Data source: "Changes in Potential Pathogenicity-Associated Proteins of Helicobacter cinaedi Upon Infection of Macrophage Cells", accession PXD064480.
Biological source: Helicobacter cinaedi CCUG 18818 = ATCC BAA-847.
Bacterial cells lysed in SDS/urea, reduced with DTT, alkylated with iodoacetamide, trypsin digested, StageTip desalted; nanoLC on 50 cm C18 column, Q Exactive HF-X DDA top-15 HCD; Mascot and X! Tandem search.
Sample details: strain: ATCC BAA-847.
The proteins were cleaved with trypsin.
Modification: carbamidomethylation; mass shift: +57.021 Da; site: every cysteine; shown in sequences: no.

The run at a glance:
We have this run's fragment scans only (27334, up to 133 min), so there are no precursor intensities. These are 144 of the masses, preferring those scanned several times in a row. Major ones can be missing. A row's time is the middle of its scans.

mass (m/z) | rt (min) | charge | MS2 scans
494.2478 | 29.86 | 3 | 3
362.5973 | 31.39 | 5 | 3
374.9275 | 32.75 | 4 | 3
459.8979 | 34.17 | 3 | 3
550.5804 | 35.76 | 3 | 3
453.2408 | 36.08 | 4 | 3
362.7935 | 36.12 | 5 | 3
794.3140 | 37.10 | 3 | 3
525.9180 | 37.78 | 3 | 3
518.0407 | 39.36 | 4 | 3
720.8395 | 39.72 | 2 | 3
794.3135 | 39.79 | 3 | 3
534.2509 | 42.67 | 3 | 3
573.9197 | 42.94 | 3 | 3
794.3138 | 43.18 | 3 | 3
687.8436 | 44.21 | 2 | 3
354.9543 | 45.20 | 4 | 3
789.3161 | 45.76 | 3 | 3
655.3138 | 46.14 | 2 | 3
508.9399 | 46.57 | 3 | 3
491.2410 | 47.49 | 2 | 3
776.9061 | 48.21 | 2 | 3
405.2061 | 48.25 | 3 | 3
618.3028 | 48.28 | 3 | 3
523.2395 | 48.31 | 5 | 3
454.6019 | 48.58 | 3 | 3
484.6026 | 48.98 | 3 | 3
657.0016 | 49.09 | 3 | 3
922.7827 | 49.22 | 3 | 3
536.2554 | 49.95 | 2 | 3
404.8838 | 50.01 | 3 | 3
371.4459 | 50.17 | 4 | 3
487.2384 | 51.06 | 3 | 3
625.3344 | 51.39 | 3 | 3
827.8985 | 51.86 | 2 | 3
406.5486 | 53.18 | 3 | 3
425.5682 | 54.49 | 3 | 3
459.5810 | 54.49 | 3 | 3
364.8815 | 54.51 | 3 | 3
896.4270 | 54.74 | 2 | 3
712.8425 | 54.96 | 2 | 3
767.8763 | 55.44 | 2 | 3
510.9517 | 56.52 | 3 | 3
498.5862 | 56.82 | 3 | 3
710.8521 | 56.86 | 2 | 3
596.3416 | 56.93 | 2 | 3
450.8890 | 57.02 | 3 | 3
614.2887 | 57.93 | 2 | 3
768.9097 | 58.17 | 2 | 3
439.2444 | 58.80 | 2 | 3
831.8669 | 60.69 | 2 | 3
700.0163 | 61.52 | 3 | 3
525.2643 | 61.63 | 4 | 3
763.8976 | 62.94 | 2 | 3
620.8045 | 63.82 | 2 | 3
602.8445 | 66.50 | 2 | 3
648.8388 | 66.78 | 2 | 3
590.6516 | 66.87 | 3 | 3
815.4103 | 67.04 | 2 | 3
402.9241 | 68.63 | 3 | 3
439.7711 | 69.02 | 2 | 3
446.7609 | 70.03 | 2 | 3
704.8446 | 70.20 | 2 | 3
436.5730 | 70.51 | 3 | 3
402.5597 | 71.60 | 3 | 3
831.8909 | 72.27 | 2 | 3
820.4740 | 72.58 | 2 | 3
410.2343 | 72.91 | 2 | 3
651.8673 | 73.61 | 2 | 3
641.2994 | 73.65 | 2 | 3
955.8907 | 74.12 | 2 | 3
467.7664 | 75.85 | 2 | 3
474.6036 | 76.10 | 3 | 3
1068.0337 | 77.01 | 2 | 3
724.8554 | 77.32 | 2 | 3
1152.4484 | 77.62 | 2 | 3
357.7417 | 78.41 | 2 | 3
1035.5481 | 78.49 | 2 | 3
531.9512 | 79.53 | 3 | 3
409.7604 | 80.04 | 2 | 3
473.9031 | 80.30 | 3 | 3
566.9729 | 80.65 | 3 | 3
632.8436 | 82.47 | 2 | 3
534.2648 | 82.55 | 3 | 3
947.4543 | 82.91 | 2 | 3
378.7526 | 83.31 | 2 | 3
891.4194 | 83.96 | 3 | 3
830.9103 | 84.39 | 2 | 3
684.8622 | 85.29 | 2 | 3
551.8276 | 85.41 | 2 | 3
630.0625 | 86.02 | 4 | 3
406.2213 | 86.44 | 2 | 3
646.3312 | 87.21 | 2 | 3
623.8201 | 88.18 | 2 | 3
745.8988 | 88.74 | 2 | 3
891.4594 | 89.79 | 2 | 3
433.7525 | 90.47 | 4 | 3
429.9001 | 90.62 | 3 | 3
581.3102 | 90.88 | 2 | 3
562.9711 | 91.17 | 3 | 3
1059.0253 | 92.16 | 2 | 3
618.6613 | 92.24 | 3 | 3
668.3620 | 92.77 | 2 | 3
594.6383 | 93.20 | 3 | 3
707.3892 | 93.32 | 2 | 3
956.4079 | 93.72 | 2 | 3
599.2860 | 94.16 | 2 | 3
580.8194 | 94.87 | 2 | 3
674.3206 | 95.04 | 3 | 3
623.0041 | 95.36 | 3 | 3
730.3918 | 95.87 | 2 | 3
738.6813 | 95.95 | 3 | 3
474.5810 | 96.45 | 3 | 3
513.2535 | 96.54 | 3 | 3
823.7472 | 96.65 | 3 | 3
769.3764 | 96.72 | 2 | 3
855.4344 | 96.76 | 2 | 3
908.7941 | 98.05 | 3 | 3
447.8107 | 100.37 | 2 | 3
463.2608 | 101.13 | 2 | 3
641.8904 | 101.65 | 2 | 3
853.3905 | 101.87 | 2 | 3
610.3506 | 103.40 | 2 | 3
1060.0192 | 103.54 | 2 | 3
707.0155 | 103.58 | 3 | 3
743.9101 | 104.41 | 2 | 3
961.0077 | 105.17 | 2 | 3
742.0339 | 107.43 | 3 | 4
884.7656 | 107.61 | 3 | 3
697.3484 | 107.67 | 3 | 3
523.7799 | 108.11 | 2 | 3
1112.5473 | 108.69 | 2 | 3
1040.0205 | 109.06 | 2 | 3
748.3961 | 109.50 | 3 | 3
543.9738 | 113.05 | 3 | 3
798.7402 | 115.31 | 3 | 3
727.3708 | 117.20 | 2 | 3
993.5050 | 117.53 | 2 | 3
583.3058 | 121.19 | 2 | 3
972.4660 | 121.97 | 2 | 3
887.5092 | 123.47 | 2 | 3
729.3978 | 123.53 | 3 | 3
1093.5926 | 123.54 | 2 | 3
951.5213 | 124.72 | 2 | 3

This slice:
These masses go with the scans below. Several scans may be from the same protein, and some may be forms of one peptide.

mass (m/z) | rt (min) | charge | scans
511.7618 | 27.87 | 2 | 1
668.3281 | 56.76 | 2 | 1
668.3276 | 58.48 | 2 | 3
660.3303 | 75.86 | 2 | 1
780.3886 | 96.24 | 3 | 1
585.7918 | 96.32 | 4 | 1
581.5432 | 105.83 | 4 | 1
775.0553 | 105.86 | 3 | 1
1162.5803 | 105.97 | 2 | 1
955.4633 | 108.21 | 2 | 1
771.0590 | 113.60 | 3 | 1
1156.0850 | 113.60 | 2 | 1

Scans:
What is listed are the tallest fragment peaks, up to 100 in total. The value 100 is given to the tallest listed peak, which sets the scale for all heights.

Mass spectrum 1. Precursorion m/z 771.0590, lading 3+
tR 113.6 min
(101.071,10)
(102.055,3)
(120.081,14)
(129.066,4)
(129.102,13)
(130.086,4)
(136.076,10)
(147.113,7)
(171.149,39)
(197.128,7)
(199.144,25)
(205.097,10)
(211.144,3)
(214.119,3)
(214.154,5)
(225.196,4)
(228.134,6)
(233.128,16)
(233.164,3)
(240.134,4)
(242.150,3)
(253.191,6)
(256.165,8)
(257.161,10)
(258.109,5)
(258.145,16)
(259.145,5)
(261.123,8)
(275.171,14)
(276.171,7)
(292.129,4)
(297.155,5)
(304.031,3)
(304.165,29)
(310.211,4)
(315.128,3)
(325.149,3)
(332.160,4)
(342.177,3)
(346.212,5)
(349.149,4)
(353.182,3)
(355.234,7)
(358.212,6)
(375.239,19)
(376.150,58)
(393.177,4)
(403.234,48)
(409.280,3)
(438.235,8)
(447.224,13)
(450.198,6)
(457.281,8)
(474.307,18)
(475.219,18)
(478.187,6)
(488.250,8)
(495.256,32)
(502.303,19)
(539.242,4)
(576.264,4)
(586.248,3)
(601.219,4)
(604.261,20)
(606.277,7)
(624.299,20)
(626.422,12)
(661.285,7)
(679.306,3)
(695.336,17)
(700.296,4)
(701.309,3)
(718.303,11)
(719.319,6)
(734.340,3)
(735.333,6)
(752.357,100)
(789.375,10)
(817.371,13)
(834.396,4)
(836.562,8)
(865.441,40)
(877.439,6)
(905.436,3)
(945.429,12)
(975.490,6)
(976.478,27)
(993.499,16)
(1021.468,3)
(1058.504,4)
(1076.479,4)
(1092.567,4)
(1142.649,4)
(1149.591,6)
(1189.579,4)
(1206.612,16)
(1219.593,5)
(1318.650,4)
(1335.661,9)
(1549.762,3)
Fragment matches:
y1 +K 147.113
y2 +Q 275.171
y3 +Y 438.235
y4 +G 495.256
y5 +E 624.299
y6 +A 695.336
y7 +G 752.357
y8 +I 865.441
y9 +Q 993.499
y10 +V 1092.567
y11 +G 1149.591
y12 +G 1206.612
y13 +E 1335.661
y15 +DV 1549.762
y17++ +PY 905.436
b2 +VV 199.144
b3 +F 346.212
b4 +G 403.234
b5 +V 502.303
b8 +PYD 877.439
b12 1219.593
y1-H2O 129.102
y1-NH3 130.086
y2-H2O 257.161
y2-NH3 258.145
y7-H2O 734.340
y7-NH3 735.333
y9-H2O 975.490
y9-NH3 976.478
y9-H2O++ 488.250
y12-NH3 1189.579
a2 171.149
a4 375.239
a5 474.307
int GA 129.066
int VP 197.128
int FG 205.097
int GGV 214.119
int QI-CO 214.154
int VQ 228.134
int PY-CO 233.128
int QI 242.150
int GAE 258.109
int PY 261.123
int YQ 292.129
int VFG 304.165
int GAEG 315.128
int GGVQ 342.177
int GYQ 349.149
int PYD 376.150
int VPYD 475.219
int PYDVE 604.261
int PYDVEG 661.285
imm(Q) 101.071
imm(E) 102.055
imm(F) 120.081
imm(Y) 136.076
Matches:
- VVFGVPYDVEGGVQIGAEGYQK (confident)

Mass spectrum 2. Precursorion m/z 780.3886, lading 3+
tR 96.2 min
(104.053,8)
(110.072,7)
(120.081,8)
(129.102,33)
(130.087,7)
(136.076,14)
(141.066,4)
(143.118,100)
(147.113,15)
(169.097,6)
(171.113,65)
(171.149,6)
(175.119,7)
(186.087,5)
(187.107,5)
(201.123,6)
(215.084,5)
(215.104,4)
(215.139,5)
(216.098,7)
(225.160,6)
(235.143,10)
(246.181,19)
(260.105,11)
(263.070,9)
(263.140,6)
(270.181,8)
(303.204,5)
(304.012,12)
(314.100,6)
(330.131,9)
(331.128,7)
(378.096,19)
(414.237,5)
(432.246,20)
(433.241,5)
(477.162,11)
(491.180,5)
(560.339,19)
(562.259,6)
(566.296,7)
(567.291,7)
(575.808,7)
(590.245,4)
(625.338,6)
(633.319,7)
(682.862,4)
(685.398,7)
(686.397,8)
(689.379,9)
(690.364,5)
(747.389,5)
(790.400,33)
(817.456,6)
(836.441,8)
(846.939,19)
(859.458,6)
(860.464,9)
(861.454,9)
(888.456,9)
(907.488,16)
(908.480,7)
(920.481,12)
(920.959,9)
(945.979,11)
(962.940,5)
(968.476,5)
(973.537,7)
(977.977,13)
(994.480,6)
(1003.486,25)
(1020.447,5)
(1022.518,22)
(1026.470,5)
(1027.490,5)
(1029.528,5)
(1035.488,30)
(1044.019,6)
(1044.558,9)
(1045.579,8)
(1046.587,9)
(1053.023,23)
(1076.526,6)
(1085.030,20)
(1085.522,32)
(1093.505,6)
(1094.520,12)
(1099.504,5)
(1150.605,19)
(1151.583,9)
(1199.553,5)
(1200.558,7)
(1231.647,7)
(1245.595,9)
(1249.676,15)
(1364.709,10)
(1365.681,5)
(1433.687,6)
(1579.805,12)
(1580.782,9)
Fragment matches:
y1 +K 147.113
y2 +V 246.181
y4 +GE 432.246
y5 +K 560.339
y6 +E 689.379
y7 +F 836.441
y8 +A 907.488
y9 +D 1022.518
y10 +K 1150.605
y10++ 575.808
y11 +V 1249.676
y11++ 625.338
y12 +D 1364.709
y12++ 682.862
y14 +SQ 1579.805
y14++ 790.400
y15++ +I 846.939
y17++ +DM[Oxidation] 977.977
y18++ +D 1035.488
y19++ +V 1085.030
b2 +AV 171.113
b3 +V 270.181
y1-H2O 129.102
y1-NH3 130.087
y4-H2O 414.237
y10-NH3++ 567.291
y11-H2O 1231.647
y17-CH4SO++ 945.979
y18-CH4SO++ 1003.486
y18-H2O++ 1026.470
y19-CH4SO++ 1053.023
y19-NH3++ 1076.526
a2 143.118
int VD-CO 187.107
int IS 201.123
int VD 215.104
int SQ 216.098
int DM[Oxidation] 263.070
int VDD 330.131
int SQD 331.128
int DDM[Oxidation] 378.096
int VDDM[Oxidation] 477.162
int DDM[Oxidation]I 491.180
imm(M) 104.053
imm(F) 120.081
Matches:
- AVVDDM[Oxidation]ISQDVKDAFEKGEVK (confident)

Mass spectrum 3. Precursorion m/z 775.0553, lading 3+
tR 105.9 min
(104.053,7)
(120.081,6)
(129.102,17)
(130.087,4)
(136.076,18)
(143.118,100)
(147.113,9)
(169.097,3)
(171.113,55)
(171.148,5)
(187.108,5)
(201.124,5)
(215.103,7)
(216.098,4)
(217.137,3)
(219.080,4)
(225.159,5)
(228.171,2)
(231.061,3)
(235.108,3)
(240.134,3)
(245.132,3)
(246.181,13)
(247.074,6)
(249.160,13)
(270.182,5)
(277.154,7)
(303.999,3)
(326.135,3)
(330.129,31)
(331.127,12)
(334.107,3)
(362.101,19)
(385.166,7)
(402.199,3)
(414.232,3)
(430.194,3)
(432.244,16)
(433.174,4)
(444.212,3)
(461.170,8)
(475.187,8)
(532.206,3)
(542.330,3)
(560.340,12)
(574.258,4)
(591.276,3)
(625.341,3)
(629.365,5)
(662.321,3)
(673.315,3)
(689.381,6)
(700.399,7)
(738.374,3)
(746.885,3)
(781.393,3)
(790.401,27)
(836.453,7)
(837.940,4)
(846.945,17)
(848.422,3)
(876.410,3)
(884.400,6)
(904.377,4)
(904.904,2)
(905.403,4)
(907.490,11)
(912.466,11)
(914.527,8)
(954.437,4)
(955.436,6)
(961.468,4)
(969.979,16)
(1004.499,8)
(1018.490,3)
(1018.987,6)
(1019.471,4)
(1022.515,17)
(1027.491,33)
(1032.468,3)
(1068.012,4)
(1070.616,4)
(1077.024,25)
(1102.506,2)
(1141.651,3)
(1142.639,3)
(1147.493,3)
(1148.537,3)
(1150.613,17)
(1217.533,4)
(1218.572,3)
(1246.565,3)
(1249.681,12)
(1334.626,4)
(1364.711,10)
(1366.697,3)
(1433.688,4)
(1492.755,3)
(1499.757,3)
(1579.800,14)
Compared with scan 2, this peptide measures about 16.00 Da lighter. The peaks in common include scan 2's y9, y10, y11, y11++, y12, y14, y14++ and y15++. Moved by the same mass, divided by the ion's charge: scan 2's y17++ to 969.979, y18++ to 1027.491, y19++ to 1077.024.
Fragment matches:
y1 +K 147.113
y2 +V 246.181
y4 +GE 432.244
y5 +K 560.340
y6 +E 689.381
y7 +F 836.453
y8 +A 907.490
y9 +D 1022.515
y10 +K 1150.613
y11 +V 1249.681
y11++ 625.341
y12 +D 1364.711
y13 +Q 1492.755
y13++ 746.885
y14 +S 1579.800
y14++ 790.401
y15++ +I 846.945
y16++ +M 912.466
y17++ +D 969.979
y18++ +D 1027.491
y19++ +V 1077.024
b2 +AV 171.113
b3 +V 270.182
y1-H2O 129.102
y1-NH3 130.087
y2-H2O 228.171
y4-H2O 414.232
y5-H2O 542.330
y9-H2O 1004.499
y13-NH3++ 738.374
y14-H2O++ 781.393
y15-H2O++ 837.940
y17-NH3++ 961.468
y18-H2O++ 1018.490
y18-NH3++ 1018.987
y19-H2O++ 1068.012
a2 143.118
int VD-CO 187.108
int IS 201.124
int VD 215.103
int SQ 216.098
int MI-CO 217.137
int DM-CO 219.080
int DD 231.061
int MI 245.132
int DM 247.074
int VDD 330.129
int SQD 331.127
int DDM 362.101
int SQDV 430.194
int ISQD 444.212
int VDDM 461.170
int DDMI 475.187
imm(M) 104.053
imm(F) 120.081
Matches:
- AVVDDMISQDVKDAFEKGEVK (confident)

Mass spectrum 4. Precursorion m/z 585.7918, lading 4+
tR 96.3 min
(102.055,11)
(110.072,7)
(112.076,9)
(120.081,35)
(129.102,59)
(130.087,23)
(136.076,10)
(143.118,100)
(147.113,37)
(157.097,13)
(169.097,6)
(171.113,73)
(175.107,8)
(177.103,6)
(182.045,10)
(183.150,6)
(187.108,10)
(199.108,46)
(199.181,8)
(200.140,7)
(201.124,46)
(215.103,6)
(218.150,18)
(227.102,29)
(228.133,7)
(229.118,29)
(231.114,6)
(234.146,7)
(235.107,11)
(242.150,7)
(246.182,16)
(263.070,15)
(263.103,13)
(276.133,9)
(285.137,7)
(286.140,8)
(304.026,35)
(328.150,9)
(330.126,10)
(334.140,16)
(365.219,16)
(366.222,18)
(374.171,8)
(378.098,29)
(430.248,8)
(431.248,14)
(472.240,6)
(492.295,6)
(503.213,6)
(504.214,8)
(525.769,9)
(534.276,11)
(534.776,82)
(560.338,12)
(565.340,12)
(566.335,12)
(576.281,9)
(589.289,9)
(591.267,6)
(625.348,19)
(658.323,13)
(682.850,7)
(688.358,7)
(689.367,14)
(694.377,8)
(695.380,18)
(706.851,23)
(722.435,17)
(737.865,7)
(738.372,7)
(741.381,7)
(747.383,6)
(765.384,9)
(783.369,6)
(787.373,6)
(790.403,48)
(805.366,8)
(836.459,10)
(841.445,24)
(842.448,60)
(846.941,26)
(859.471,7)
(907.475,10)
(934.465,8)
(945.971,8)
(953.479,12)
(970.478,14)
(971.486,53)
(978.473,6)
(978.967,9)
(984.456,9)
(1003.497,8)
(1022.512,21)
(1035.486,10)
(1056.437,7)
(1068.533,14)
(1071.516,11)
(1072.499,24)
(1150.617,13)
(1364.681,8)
Fragment matches:
y1 +K 147.113
y2 +V 246.182
y5 +KGE 560.338
y7 +FE 836.459
y8 +A 907.475
y9 +D 1022.512
y10 +K 1150.617
y11++ +V 625.348
y12 +D 1364.681
y12++ 682.850
y14++ +SQ 790.403
y15++ +I 846.941
y18++ +DDM[Oxidation] 1035.486
b2 +AV 171.113
y1-H2O 129.102
y1-NH3 130.087
y13-NH3++ 738.372
a2 143.118
int GEV 286.140
int DAF 334.140
int DDM[Oxidation] 378.098
imm(E) 102.055
imm(F) 120.081
Matches:
- AVVDDM[Oxidation]ISQDVKDAFEKGEVK selected as M+1 (confident)

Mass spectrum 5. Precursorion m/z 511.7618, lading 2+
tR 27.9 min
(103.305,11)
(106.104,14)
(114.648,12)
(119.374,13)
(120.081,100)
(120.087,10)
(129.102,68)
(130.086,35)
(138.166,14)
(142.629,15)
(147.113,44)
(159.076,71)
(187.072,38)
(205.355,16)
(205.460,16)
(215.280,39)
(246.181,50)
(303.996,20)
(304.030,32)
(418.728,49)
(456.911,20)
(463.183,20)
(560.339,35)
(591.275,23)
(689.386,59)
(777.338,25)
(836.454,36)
Compared with scan 3, the neutral mass is about 1300.64 Da lighter. Recurring here: that scan's y1, y2, y5, y6 and y7.
Fragment matches:
y1 +K 147.113
y2 +V 246.181
y5 +KGE 560.339
y6 +E 689.386
y7 +F 836.454
y7++ 418.728
b2 +DA 187.072
b4 +FE 463.183
b5 +K 591.275
b7 +GE 777.338
y1-H2O 129.102
y1-NH3 130.086
a2 159.076
imm(F) 120.081
Matches:
- DAFEKGEVK (confident)

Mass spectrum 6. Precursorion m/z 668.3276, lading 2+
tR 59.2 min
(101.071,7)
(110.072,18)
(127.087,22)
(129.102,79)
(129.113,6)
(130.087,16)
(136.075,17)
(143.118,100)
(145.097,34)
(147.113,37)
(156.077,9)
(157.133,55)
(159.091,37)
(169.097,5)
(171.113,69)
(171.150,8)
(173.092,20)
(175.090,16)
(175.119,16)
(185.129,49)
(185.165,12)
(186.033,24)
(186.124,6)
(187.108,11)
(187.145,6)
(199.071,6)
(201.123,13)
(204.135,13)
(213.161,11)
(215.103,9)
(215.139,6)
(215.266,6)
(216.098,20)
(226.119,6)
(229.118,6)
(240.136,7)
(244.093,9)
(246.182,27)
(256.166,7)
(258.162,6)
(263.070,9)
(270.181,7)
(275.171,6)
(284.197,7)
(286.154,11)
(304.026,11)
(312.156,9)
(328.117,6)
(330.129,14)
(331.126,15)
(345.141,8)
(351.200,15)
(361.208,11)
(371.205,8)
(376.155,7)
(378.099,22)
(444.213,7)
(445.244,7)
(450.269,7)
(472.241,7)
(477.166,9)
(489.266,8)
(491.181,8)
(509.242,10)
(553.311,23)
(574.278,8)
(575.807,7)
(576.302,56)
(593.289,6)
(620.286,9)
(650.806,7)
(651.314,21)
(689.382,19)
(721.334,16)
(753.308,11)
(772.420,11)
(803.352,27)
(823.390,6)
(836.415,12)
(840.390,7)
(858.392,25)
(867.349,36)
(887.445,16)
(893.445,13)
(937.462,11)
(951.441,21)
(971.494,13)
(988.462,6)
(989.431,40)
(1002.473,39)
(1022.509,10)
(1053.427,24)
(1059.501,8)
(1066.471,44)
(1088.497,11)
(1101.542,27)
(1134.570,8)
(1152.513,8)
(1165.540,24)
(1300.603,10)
Relative to scan 2, the neutral mass is about 1003.50 Da lighter. Recurring here: that scan's b2, b3, y1 and y2. Moved by the same mass: scan 2's y12 to 361.208 (y3 here), y14 to 576.302 (y5 here).
Fragment matches:
y1 +K 147.113
y2 +V 246.182
y3 +D 361.208
y4 +Q 489.266
y5 +S 576.302
y6 +I 689.382
y7 +M[Oxidation] 836.415
y8 +D 951.441
y9 +D 1066.471
y10 +V 1165.540
b2 +AV 171.113
b3 +V 270.181
y1-H2O 129.102
y1-NH3 130.087
y4-NH3 472.241
y7-CH4SO 772.420
y8-CH4SO 887.445
y9-CH4SO 1002.473
y10-CH4SO 1101.542
a2 143.118
int VDD 330.129
int SQD 331.126
int DM[Oxidation]I 376.155
int DDM[Oxidation] 378.099
int VDDM[Oxidation] 477.166
int DDM[Oxidation]I 491.181
imm(Q) 101.071
Matches:
- AVVDDM[Oxidation]ISQDVK (confident)

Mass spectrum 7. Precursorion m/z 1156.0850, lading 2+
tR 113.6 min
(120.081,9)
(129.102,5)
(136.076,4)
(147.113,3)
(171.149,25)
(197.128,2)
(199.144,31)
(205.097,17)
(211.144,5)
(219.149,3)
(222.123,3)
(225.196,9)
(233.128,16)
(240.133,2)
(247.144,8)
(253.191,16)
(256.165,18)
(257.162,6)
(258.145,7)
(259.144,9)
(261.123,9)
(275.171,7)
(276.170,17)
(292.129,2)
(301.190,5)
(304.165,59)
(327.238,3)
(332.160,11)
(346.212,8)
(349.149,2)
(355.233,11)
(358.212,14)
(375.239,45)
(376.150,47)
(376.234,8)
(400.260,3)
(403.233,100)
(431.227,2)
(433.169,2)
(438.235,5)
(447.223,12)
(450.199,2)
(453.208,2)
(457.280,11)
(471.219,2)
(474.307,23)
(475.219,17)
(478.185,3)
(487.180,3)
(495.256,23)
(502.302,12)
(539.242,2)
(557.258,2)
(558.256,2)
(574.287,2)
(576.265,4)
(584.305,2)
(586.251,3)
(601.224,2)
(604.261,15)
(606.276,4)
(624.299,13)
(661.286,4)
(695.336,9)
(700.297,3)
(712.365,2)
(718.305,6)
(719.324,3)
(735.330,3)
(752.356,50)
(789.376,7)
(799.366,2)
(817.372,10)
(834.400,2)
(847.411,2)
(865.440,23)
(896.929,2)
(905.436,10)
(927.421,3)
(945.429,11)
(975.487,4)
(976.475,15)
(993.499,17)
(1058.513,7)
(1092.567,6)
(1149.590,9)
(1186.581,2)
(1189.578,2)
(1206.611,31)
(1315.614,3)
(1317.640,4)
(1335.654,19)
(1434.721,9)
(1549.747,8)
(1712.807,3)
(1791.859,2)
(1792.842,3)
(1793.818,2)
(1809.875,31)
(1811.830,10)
Same neutral mass as scan 1, at another charge and at about the same time. Shared peaks include that scan's y8, y9, y10, y11, y12, y13, y15 and y17++.
Fragment matches:
y1 +K 147.113
y2 +Q 275.171
y3 +Y 438.235
y4 +G 495.256
y5 +E 624.299
y6 +A 695.336
y7 +G 752.356
y8 +I 865.440
y9 +Q 993.499
y10 +V 1092.567
y11 +G 1149.590
y12 +G 1206.611
y13 +E 1335.654
y14 +V 1434.721
y15 +D 1549.747
y16 +Y 1712.807
y17 +P 1809.875
y17++ 905.436
b2 +VV 199.144
b3 +F 346.212
b4 +G 403.233
b5 +V 502.302
y1-H2O 129.102
y2-H2O 257.162
y2-NH3 258.145
y7-NH3 735.330
y9-H2O 975.487
y9-NH3 976.475
y12-NH3 1189.578
y13-H2O 1317.640
y17-H2O 1791.859
y17-NH3 1792.842
y17-NH3++ 896.929
a2 171.149
a4 375.239
a5 474.307
int VP 197.128
int FG 205.097
int VF-CO 219.149
int PY-CO 233.128
int VF 247.144
int PY 261.123
int YQ 292.129
int VFG 304.165
int GYQ 349.149
int PYD 376.150
int VPYD 475.219
int PYDVE 604.261
int PYDVEG 661.286
imm(F) 120.081
imm(Y) 136.076
Matches:
- VVFGVPYDVEGGVQIGAEGYQK (confident)

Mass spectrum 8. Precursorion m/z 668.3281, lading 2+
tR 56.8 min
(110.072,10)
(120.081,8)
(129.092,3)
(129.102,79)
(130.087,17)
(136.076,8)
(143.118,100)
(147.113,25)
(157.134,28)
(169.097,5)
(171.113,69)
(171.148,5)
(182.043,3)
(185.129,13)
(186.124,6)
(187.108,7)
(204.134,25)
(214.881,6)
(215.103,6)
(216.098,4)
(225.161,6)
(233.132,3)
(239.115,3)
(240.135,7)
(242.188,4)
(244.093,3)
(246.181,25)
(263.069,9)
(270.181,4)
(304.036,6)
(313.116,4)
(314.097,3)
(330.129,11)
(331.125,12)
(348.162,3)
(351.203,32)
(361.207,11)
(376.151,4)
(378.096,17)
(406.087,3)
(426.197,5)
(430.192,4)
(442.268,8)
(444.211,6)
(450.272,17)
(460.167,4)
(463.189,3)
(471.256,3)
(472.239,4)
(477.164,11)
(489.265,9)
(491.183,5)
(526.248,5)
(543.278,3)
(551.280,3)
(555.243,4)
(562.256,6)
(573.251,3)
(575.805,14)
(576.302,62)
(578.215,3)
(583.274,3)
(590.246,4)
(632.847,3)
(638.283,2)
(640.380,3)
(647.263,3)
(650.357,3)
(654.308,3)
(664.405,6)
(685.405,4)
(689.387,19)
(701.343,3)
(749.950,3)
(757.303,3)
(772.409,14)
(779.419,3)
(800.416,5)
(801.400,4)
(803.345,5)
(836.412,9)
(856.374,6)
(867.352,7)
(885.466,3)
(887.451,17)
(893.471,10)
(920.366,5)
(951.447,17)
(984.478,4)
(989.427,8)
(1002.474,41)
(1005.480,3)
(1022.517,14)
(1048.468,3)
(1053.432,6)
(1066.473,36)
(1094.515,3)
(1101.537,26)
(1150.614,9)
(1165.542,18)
Same precursor as scan 6, but 2 min earlier. Shared peaks include scan 6's y3, y4, y5, y6, y7, y8, y9 and y10.
Fragment matches:
y1 +K 147.113
y2 +V 246.181
y3 +D 361.207
y4 +Q 489.265
y5 +S 576.302
y6 +I 689.387
y7 +M[Oxidation] 836.412
y8 +D 951.447
y9 +D 1066.473
y10 +V 1165.542
y10++ 583.274
b2 +AV 171.113
b3 +V 270.181
y1-H2O 129.102
y1-NH3 130.087
y4-H2O 471.256
y4-NH3 472.239
y8-CH4SO 887.451
y9-CH4SO 1002.474
y9-H2O 1048.468
y10-CH4SO 1101.537
a2 143.118
a3 242.188
int SQD-H2O 313.116
int VDD 330.129
int SQD 331.125
int M[Oxidation]IS 348.162
int DM[Oxidation]I 376.151
int DDM[Oxidation] 378.096
int SQDV 430.192
int ISQD 444.211
int DM[Oxidation]IS 463.189
int VDDM[Oxidation] 477.164
int DDM[Oxidation]I 491.183
Matches:
- AVVDDM[Oxidation]ISQDVK (confident)
Further peaks fit a co-eluting peptide: ALKENDTIVFGK (2+, m/z 667.87): b2 185.129, y2 204.134, y3 351.203, b4 442.268, y4 450.272, y6 664.405, b8 885.466, y8 893.471, y9 1022.517, y10 1150.614

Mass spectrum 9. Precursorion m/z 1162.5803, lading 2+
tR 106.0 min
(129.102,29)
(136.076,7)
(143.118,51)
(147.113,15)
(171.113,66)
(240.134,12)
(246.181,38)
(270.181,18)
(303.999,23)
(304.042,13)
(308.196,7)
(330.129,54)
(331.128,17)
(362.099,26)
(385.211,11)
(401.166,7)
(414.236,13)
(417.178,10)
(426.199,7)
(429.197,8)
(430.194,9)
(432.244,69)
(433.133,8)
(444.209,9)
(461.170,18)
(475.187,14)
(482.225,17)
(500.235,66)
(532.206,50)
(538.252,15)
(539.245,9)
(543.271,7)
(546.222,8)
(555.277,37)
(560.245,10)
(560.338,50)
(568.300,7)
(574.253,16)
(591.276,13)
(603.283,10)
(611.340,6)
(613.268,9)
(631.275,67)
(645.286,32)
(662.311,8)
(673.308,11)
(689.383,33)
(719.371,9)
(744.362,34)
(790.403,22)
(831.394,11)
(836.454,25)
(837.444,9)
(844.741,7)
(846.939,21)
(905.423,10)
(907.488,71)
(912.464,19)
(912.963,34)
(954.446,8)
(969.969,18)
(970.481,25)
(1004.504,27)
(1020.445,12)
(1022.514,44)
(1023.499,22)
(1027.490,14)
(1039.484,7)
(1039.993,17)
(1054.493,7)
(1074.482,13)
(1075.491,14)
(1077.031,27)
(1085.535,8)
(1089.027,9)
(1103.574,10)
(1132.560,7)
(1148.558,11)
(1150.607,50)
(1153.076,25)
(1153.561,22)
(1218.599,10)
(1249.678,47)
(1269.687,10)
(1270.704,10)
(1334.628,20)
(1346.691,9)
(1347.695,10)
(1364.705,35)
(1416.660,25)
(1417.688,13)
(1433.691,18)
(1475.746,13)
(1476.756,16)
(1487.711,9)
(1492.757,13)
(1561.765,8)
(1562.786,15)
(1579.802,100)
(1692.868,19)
Fragment matches:
y1 +K 147.113
y2 +V 246.181
y4 +GE 432.244
y5 +K 560.338
y6 +E 689.383
y7 +F 836.454
y8 +A 907.488
y9 +D 1022.514
y10 +K 1150.607
y11 +V 1249.678
y12 +D 1364.705
y13 +Q 1492.757
y14 +S 1579.802
y14++ 790.403
y15 +I 1692.868
y15++ 846.939
y16++ +M 912.464
y17++ +D 969.969
y18++ +D 1027.490
y19++ +V 1077.031
b2 +AV 171.113
b3 +V 270.181
b4 +D 385.211
b5 +D 500.235
b6 +M 631.275
b7 +I 744.362
b8 +S 831.394
b10 +QD 1074.482
b13 +VKD 1416.660
b14 +A 1487.711
b19++ 1039.484
b20++ +V 1089.027
y1-H2O 129.102
y4-H2O 414.236
y9-H2O 1004.504
y12-H2O 1346.691
y12-NH3 1347.695
y13-NH3 1475.746
y14-H2O 1561.765
y14-NH3 1562.786
b5-H2O 482.225
b6-H2O 613.268
a2 143.118
a6 603.283
prec-H2O++ 1153.076
prec-NH3++ 1153.561
int VDD 330.129
int DDM 362.099
int VVDD 429.197
int SQDV 430.194
int ISQD 444.209
int VDDM 461.170
int DDMI 475.187
y16++ iso1 912.963
b19++ iso1 1039.993
b10 iso1 1075.491
y13-NH3 iso1 1476.756
Matches:
- AVVDDMISQDVKDAFEKGEVK selected as M+1 (confident)

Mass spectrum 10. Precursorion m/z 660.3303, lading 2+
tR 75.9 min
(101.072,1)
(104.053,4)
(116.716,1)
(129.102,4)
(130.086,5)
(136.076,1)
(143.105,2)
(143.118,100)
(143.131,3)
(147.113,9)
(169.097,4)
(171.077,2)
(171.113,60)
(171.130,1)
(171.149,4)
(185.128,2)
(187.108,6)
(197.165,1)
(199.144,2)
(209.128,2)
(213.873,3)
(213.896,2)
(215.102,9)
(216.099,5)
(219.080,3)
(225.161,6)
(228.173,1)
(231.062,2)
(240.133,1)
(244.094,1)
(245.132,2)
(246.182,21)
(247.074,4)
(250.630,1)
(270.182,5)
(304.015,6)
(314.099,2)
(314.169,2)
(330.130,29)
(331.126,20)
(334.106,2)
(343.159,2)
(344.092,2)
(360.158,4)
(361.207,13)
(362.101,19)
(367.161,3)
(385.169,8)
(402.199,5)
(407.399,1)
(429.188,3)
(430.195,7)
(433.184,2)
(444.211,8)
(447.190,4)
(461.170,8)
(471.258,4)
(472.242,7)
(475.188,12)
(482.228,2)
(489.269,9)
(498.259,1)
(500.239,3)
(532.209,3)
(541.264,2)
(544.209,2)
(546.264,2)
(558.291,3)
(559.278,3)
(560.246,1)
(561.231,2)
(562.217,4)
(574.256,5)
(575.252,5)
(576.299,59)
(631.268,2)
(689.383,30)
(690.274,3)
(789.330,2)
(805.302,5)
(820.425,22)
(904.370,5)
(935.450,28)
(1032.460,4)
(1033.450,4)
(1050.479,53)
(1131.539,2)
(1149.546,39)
Relative to scan 6, the neutral mass is about 15.99 Da lighter. Recurring here: scan 6's b2, b3, y1, y2, y3, y4, y5 and y6. Moved by the same mass: that scan's y7 to 820.425, y8 to 935.450, y9 to 1050.479, y10 to 1149.546.
Fragment matches:
y1 +K 147.113
y2 +V 246.182
y3 +D 361.207
y4 +Q 489.269
y5 +S 576.299
y6 +I 689.383
y7 +M 820.425
y8 +D 935.450
y9 +D 1050.479
y10 +V 1149.546
b2 +AV 171.113
b3 +V 270.182
b5 +DD 500.239
y1-H2O 129.102
y1-NH3 130.086
y2-H2O 228.173
y4-H2O 471.258
y4-NH3 472.242
y5-H2O 558.291
y5-NH3 559.278
y7-NH3++ 402.199
y9-H2O 1032.460
y9-NH3 1033.450
y10-H2O 1131.539
b5-H2O 482.228
a2 143.118
int VV-CO 171.149
int VD-CO 187.108
int VV 199.144
int VD 215.102
int SQ 216.099
int DM-CO 219.080
int DD 231.062
int QD 244.094
int MI 245.132
int DM 247.074
int VVD 314.169
int VDD 330.130
int SQD 331.126
int QDV 343.159
int DMI 360.158
int DDM 362.101
int SQDV 430.195
int ISQD 444.211
int DMIS 447.190
int VDDM 461.170
int DDMI 475.188
imm(Q) 101.072
imm(M) 104.053
Matches:
- AVVDDMISQDVK (confident)

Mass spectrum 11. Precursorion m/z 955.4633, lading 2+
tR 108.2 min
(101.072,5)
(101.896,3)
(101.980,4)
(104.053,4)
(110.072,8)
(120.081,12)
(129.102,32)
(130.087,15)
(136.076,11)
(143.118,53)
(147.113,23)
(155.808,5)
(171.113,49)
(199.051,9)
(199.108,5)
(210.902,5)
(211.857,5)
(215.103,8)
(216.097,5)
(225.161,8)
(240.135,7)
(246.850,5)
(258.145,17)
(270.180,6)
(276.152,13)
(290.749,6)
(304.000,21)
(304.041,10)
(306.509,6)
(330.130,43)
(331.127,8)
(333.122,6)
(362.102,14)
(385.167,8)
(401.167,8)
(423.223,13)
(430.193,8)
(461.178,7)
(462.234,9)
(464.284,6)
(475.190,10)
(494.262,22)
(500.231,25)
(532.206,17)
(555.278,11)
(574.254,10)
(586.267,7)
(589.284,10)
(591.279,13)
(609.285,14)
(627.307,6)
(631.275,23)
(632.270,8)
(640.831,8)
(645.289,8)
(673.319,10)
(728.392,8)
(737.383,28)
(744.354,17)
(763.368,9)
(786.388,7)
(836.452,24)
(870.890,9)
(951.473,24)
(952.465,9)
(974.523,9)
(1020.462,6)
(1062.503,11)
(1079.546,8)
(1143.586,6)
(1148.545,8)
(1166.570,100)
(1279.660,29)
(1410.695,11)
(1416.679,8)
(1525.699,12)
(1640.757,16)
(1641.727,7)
Compared with scan 3, the neutral mass is about 413.23 Da lighter. The peaks in common include scan 3's b2, b3 and y1. Shifted by that mass: scan 3's y6 to 276.152 (y2 here), y7 to 423.223 (y3 here), y8 to 494.262 (y4 here), y9 to 609.285 (y5 here), y10 to 737.383 (y6 here).
Fragment matches:
y1 +K 147.113
y2 +E 276.152
y3 +F 423.223
y4 +A 494.262
y5 +D 609.285
y6 +K 737.383
y7 +V 836.452
y8 +D 951.473
y9 +Q 1079.546
y10 +S 1166.570
y11 +I 1279.660
y12 +M 1410.695
y13 +D 1525.699
y13++ 763.368
y14 +D 1640.757
b2 +AV 171.113
b3 +V 270.180
b5 +DD 500.231
b6 +M 631.275
b7 +I 744.354
b13 1416.679
y1-H2O 129.102
y1-NH3 130.087
y2-H2O 258.145
y5-H2O 591.279
y9-NH3 1062.503
y10-H2O 1148.545
a2 143.118
int VD 215.103
int SQ 216.097
int VDD 330.130
int SQD 331.127
int DDM 362.102
int SQDV 430.193
int KDAF 462.234
imm(Q) 101.072
imm(M) 104.053
imm(F) 120.081
Matches:
- AVVDDMISQDVKDAFEK (confident)

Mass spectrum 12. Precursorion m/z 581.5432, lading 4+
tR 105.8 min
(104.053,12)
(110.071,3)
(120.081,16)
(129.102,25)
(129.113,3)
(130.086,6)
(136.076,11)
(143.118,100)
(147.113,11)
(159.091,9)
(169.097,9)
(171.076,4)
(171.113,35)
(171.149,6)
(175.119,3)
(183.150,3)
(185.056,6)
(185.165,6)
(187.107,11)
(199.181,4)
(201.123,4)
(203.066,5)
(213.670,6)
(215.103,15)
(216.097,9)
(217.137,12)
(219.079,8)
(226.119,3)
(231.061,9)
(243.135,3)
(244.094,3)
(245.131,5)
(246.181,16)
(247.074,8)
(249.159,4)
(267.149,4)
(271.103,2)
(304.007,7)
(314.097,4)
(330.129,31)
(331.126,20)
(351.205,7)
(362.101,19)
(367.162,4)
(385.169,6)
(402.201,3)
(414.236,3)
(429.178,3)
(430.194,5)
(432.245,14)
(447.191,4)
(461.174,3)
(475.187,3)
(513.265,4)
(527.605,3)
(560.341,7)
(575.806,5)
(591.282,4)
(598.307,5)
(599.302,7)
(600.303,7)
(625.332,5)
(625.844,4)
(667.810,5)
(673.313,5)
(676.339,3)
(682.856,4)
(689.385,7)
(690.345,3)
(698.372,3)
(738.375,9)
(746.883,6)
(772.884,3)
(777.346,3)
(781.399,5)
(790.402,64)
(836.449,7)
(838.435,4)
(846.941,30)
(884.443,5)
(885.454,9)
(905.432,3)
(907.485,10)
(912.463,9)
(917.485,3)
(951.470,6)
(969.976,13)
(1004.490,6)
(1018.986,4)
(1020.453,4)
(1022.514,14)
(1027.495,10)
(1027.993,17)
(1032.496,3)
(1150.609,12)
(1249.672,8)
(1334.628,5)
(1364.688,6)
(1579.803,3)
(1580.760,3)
The same neutral mass as scan 3, at another charge and at about the same time. Shared peaks include that scan's y11, y13++, y14, y14++, y15++, y16++, y17++ and y18++.
Fragment matches:
y1 +K 147.113
y2 +V 246.181
y4 +GE 432.245
y5 +K 560.341
y6 +E 689.385
y7 +F 836.449
y8 +A 907.485
y9 +D 1022.514
y10 +K 1150.609
y10++ 575.806
y11 +V 1249.672
y12++ +D 682.856
y13++ +Q 746.883
y14 +S 1579.803
y14++ 790.402
y15++ +I 846.941
y16++ +M 912.463
y17++ +D 969.976
y18++ +D 1027.495
b2 +AV 171.113
y1-H2O 129.102
y1-NH3 130.086
y4-H2O 414.236
y13-NH3++ 738.375
y14-H2O++ 781.399
y15-NH3++ 838.435
y18-NH3++ 1018.986
a2 143.118
int VD-CO 187.107
int IS 201.123
int DD-CO 203.066
int VD 215.103
int SQ 216.097
int MI-CO 217.137
int DM-CO 219.079
int DD 231.061
int QD 244.094
int MI 245.131
int DM 247.074
int VDD 330.129
int SQD 331.126
int DDM 362.101
int SQDV 430.194
int DMIS 447.191
int DDMI 475.187
imm(M) 104.053
imm(F) 120.081
y18++ iso1 1027.993
Matches:
- AVVDDMISQDVKDAFEKGEVK (confident)

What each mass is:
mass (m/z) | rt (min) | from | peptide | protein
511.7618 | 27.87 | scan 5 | DAFEKGEVK | fixO
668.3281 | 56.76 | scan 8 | AVVDDM[Oxidation]ISQDVK | fixO
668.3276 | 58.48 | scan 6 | AVVDDM[Oxidation]ISQDVK | fixO
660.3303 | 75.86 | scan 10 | AVVDDMISQDVK | fixO
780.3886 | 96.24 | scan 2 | AVVDDM[Oxidation]ISQDVKDAFEKGEVK | fixO
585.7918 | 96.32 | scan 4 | AVVDDM[Oxidation]ISQDVKDAFEKGEVK selected as M+1 | fixO
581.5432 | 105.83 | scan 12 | AVVDDMISQDVKDAFEKGEVK | fixO
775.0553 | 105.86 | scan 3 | AVVDDMISQDVKDAFEKGEVK | fixO
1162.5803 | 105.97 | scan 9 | AVVDDMISQDVKDAFEKGEVK selected as M+1 | fixO
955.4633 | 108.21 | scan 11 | AVVDDMISQDVKDAFEK | fixO
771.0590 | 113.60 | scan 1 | VVFGVPYDVEGGVQIGAEGYQK | fixO
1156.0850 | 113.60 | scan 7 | VVFGVPYDVEGGVQIGAEGYQK | fixO

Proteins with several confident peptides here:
- Scans 1, 2, 3, 4, 5, 6, 7, 8, 9, 10, 11 and 12: 5 peptides of Cb-type cytochrome C oxidase subunit II (fixO, A0AAI8QI36). These scans cover residues 159-180 and 199-219 of its 246 residues.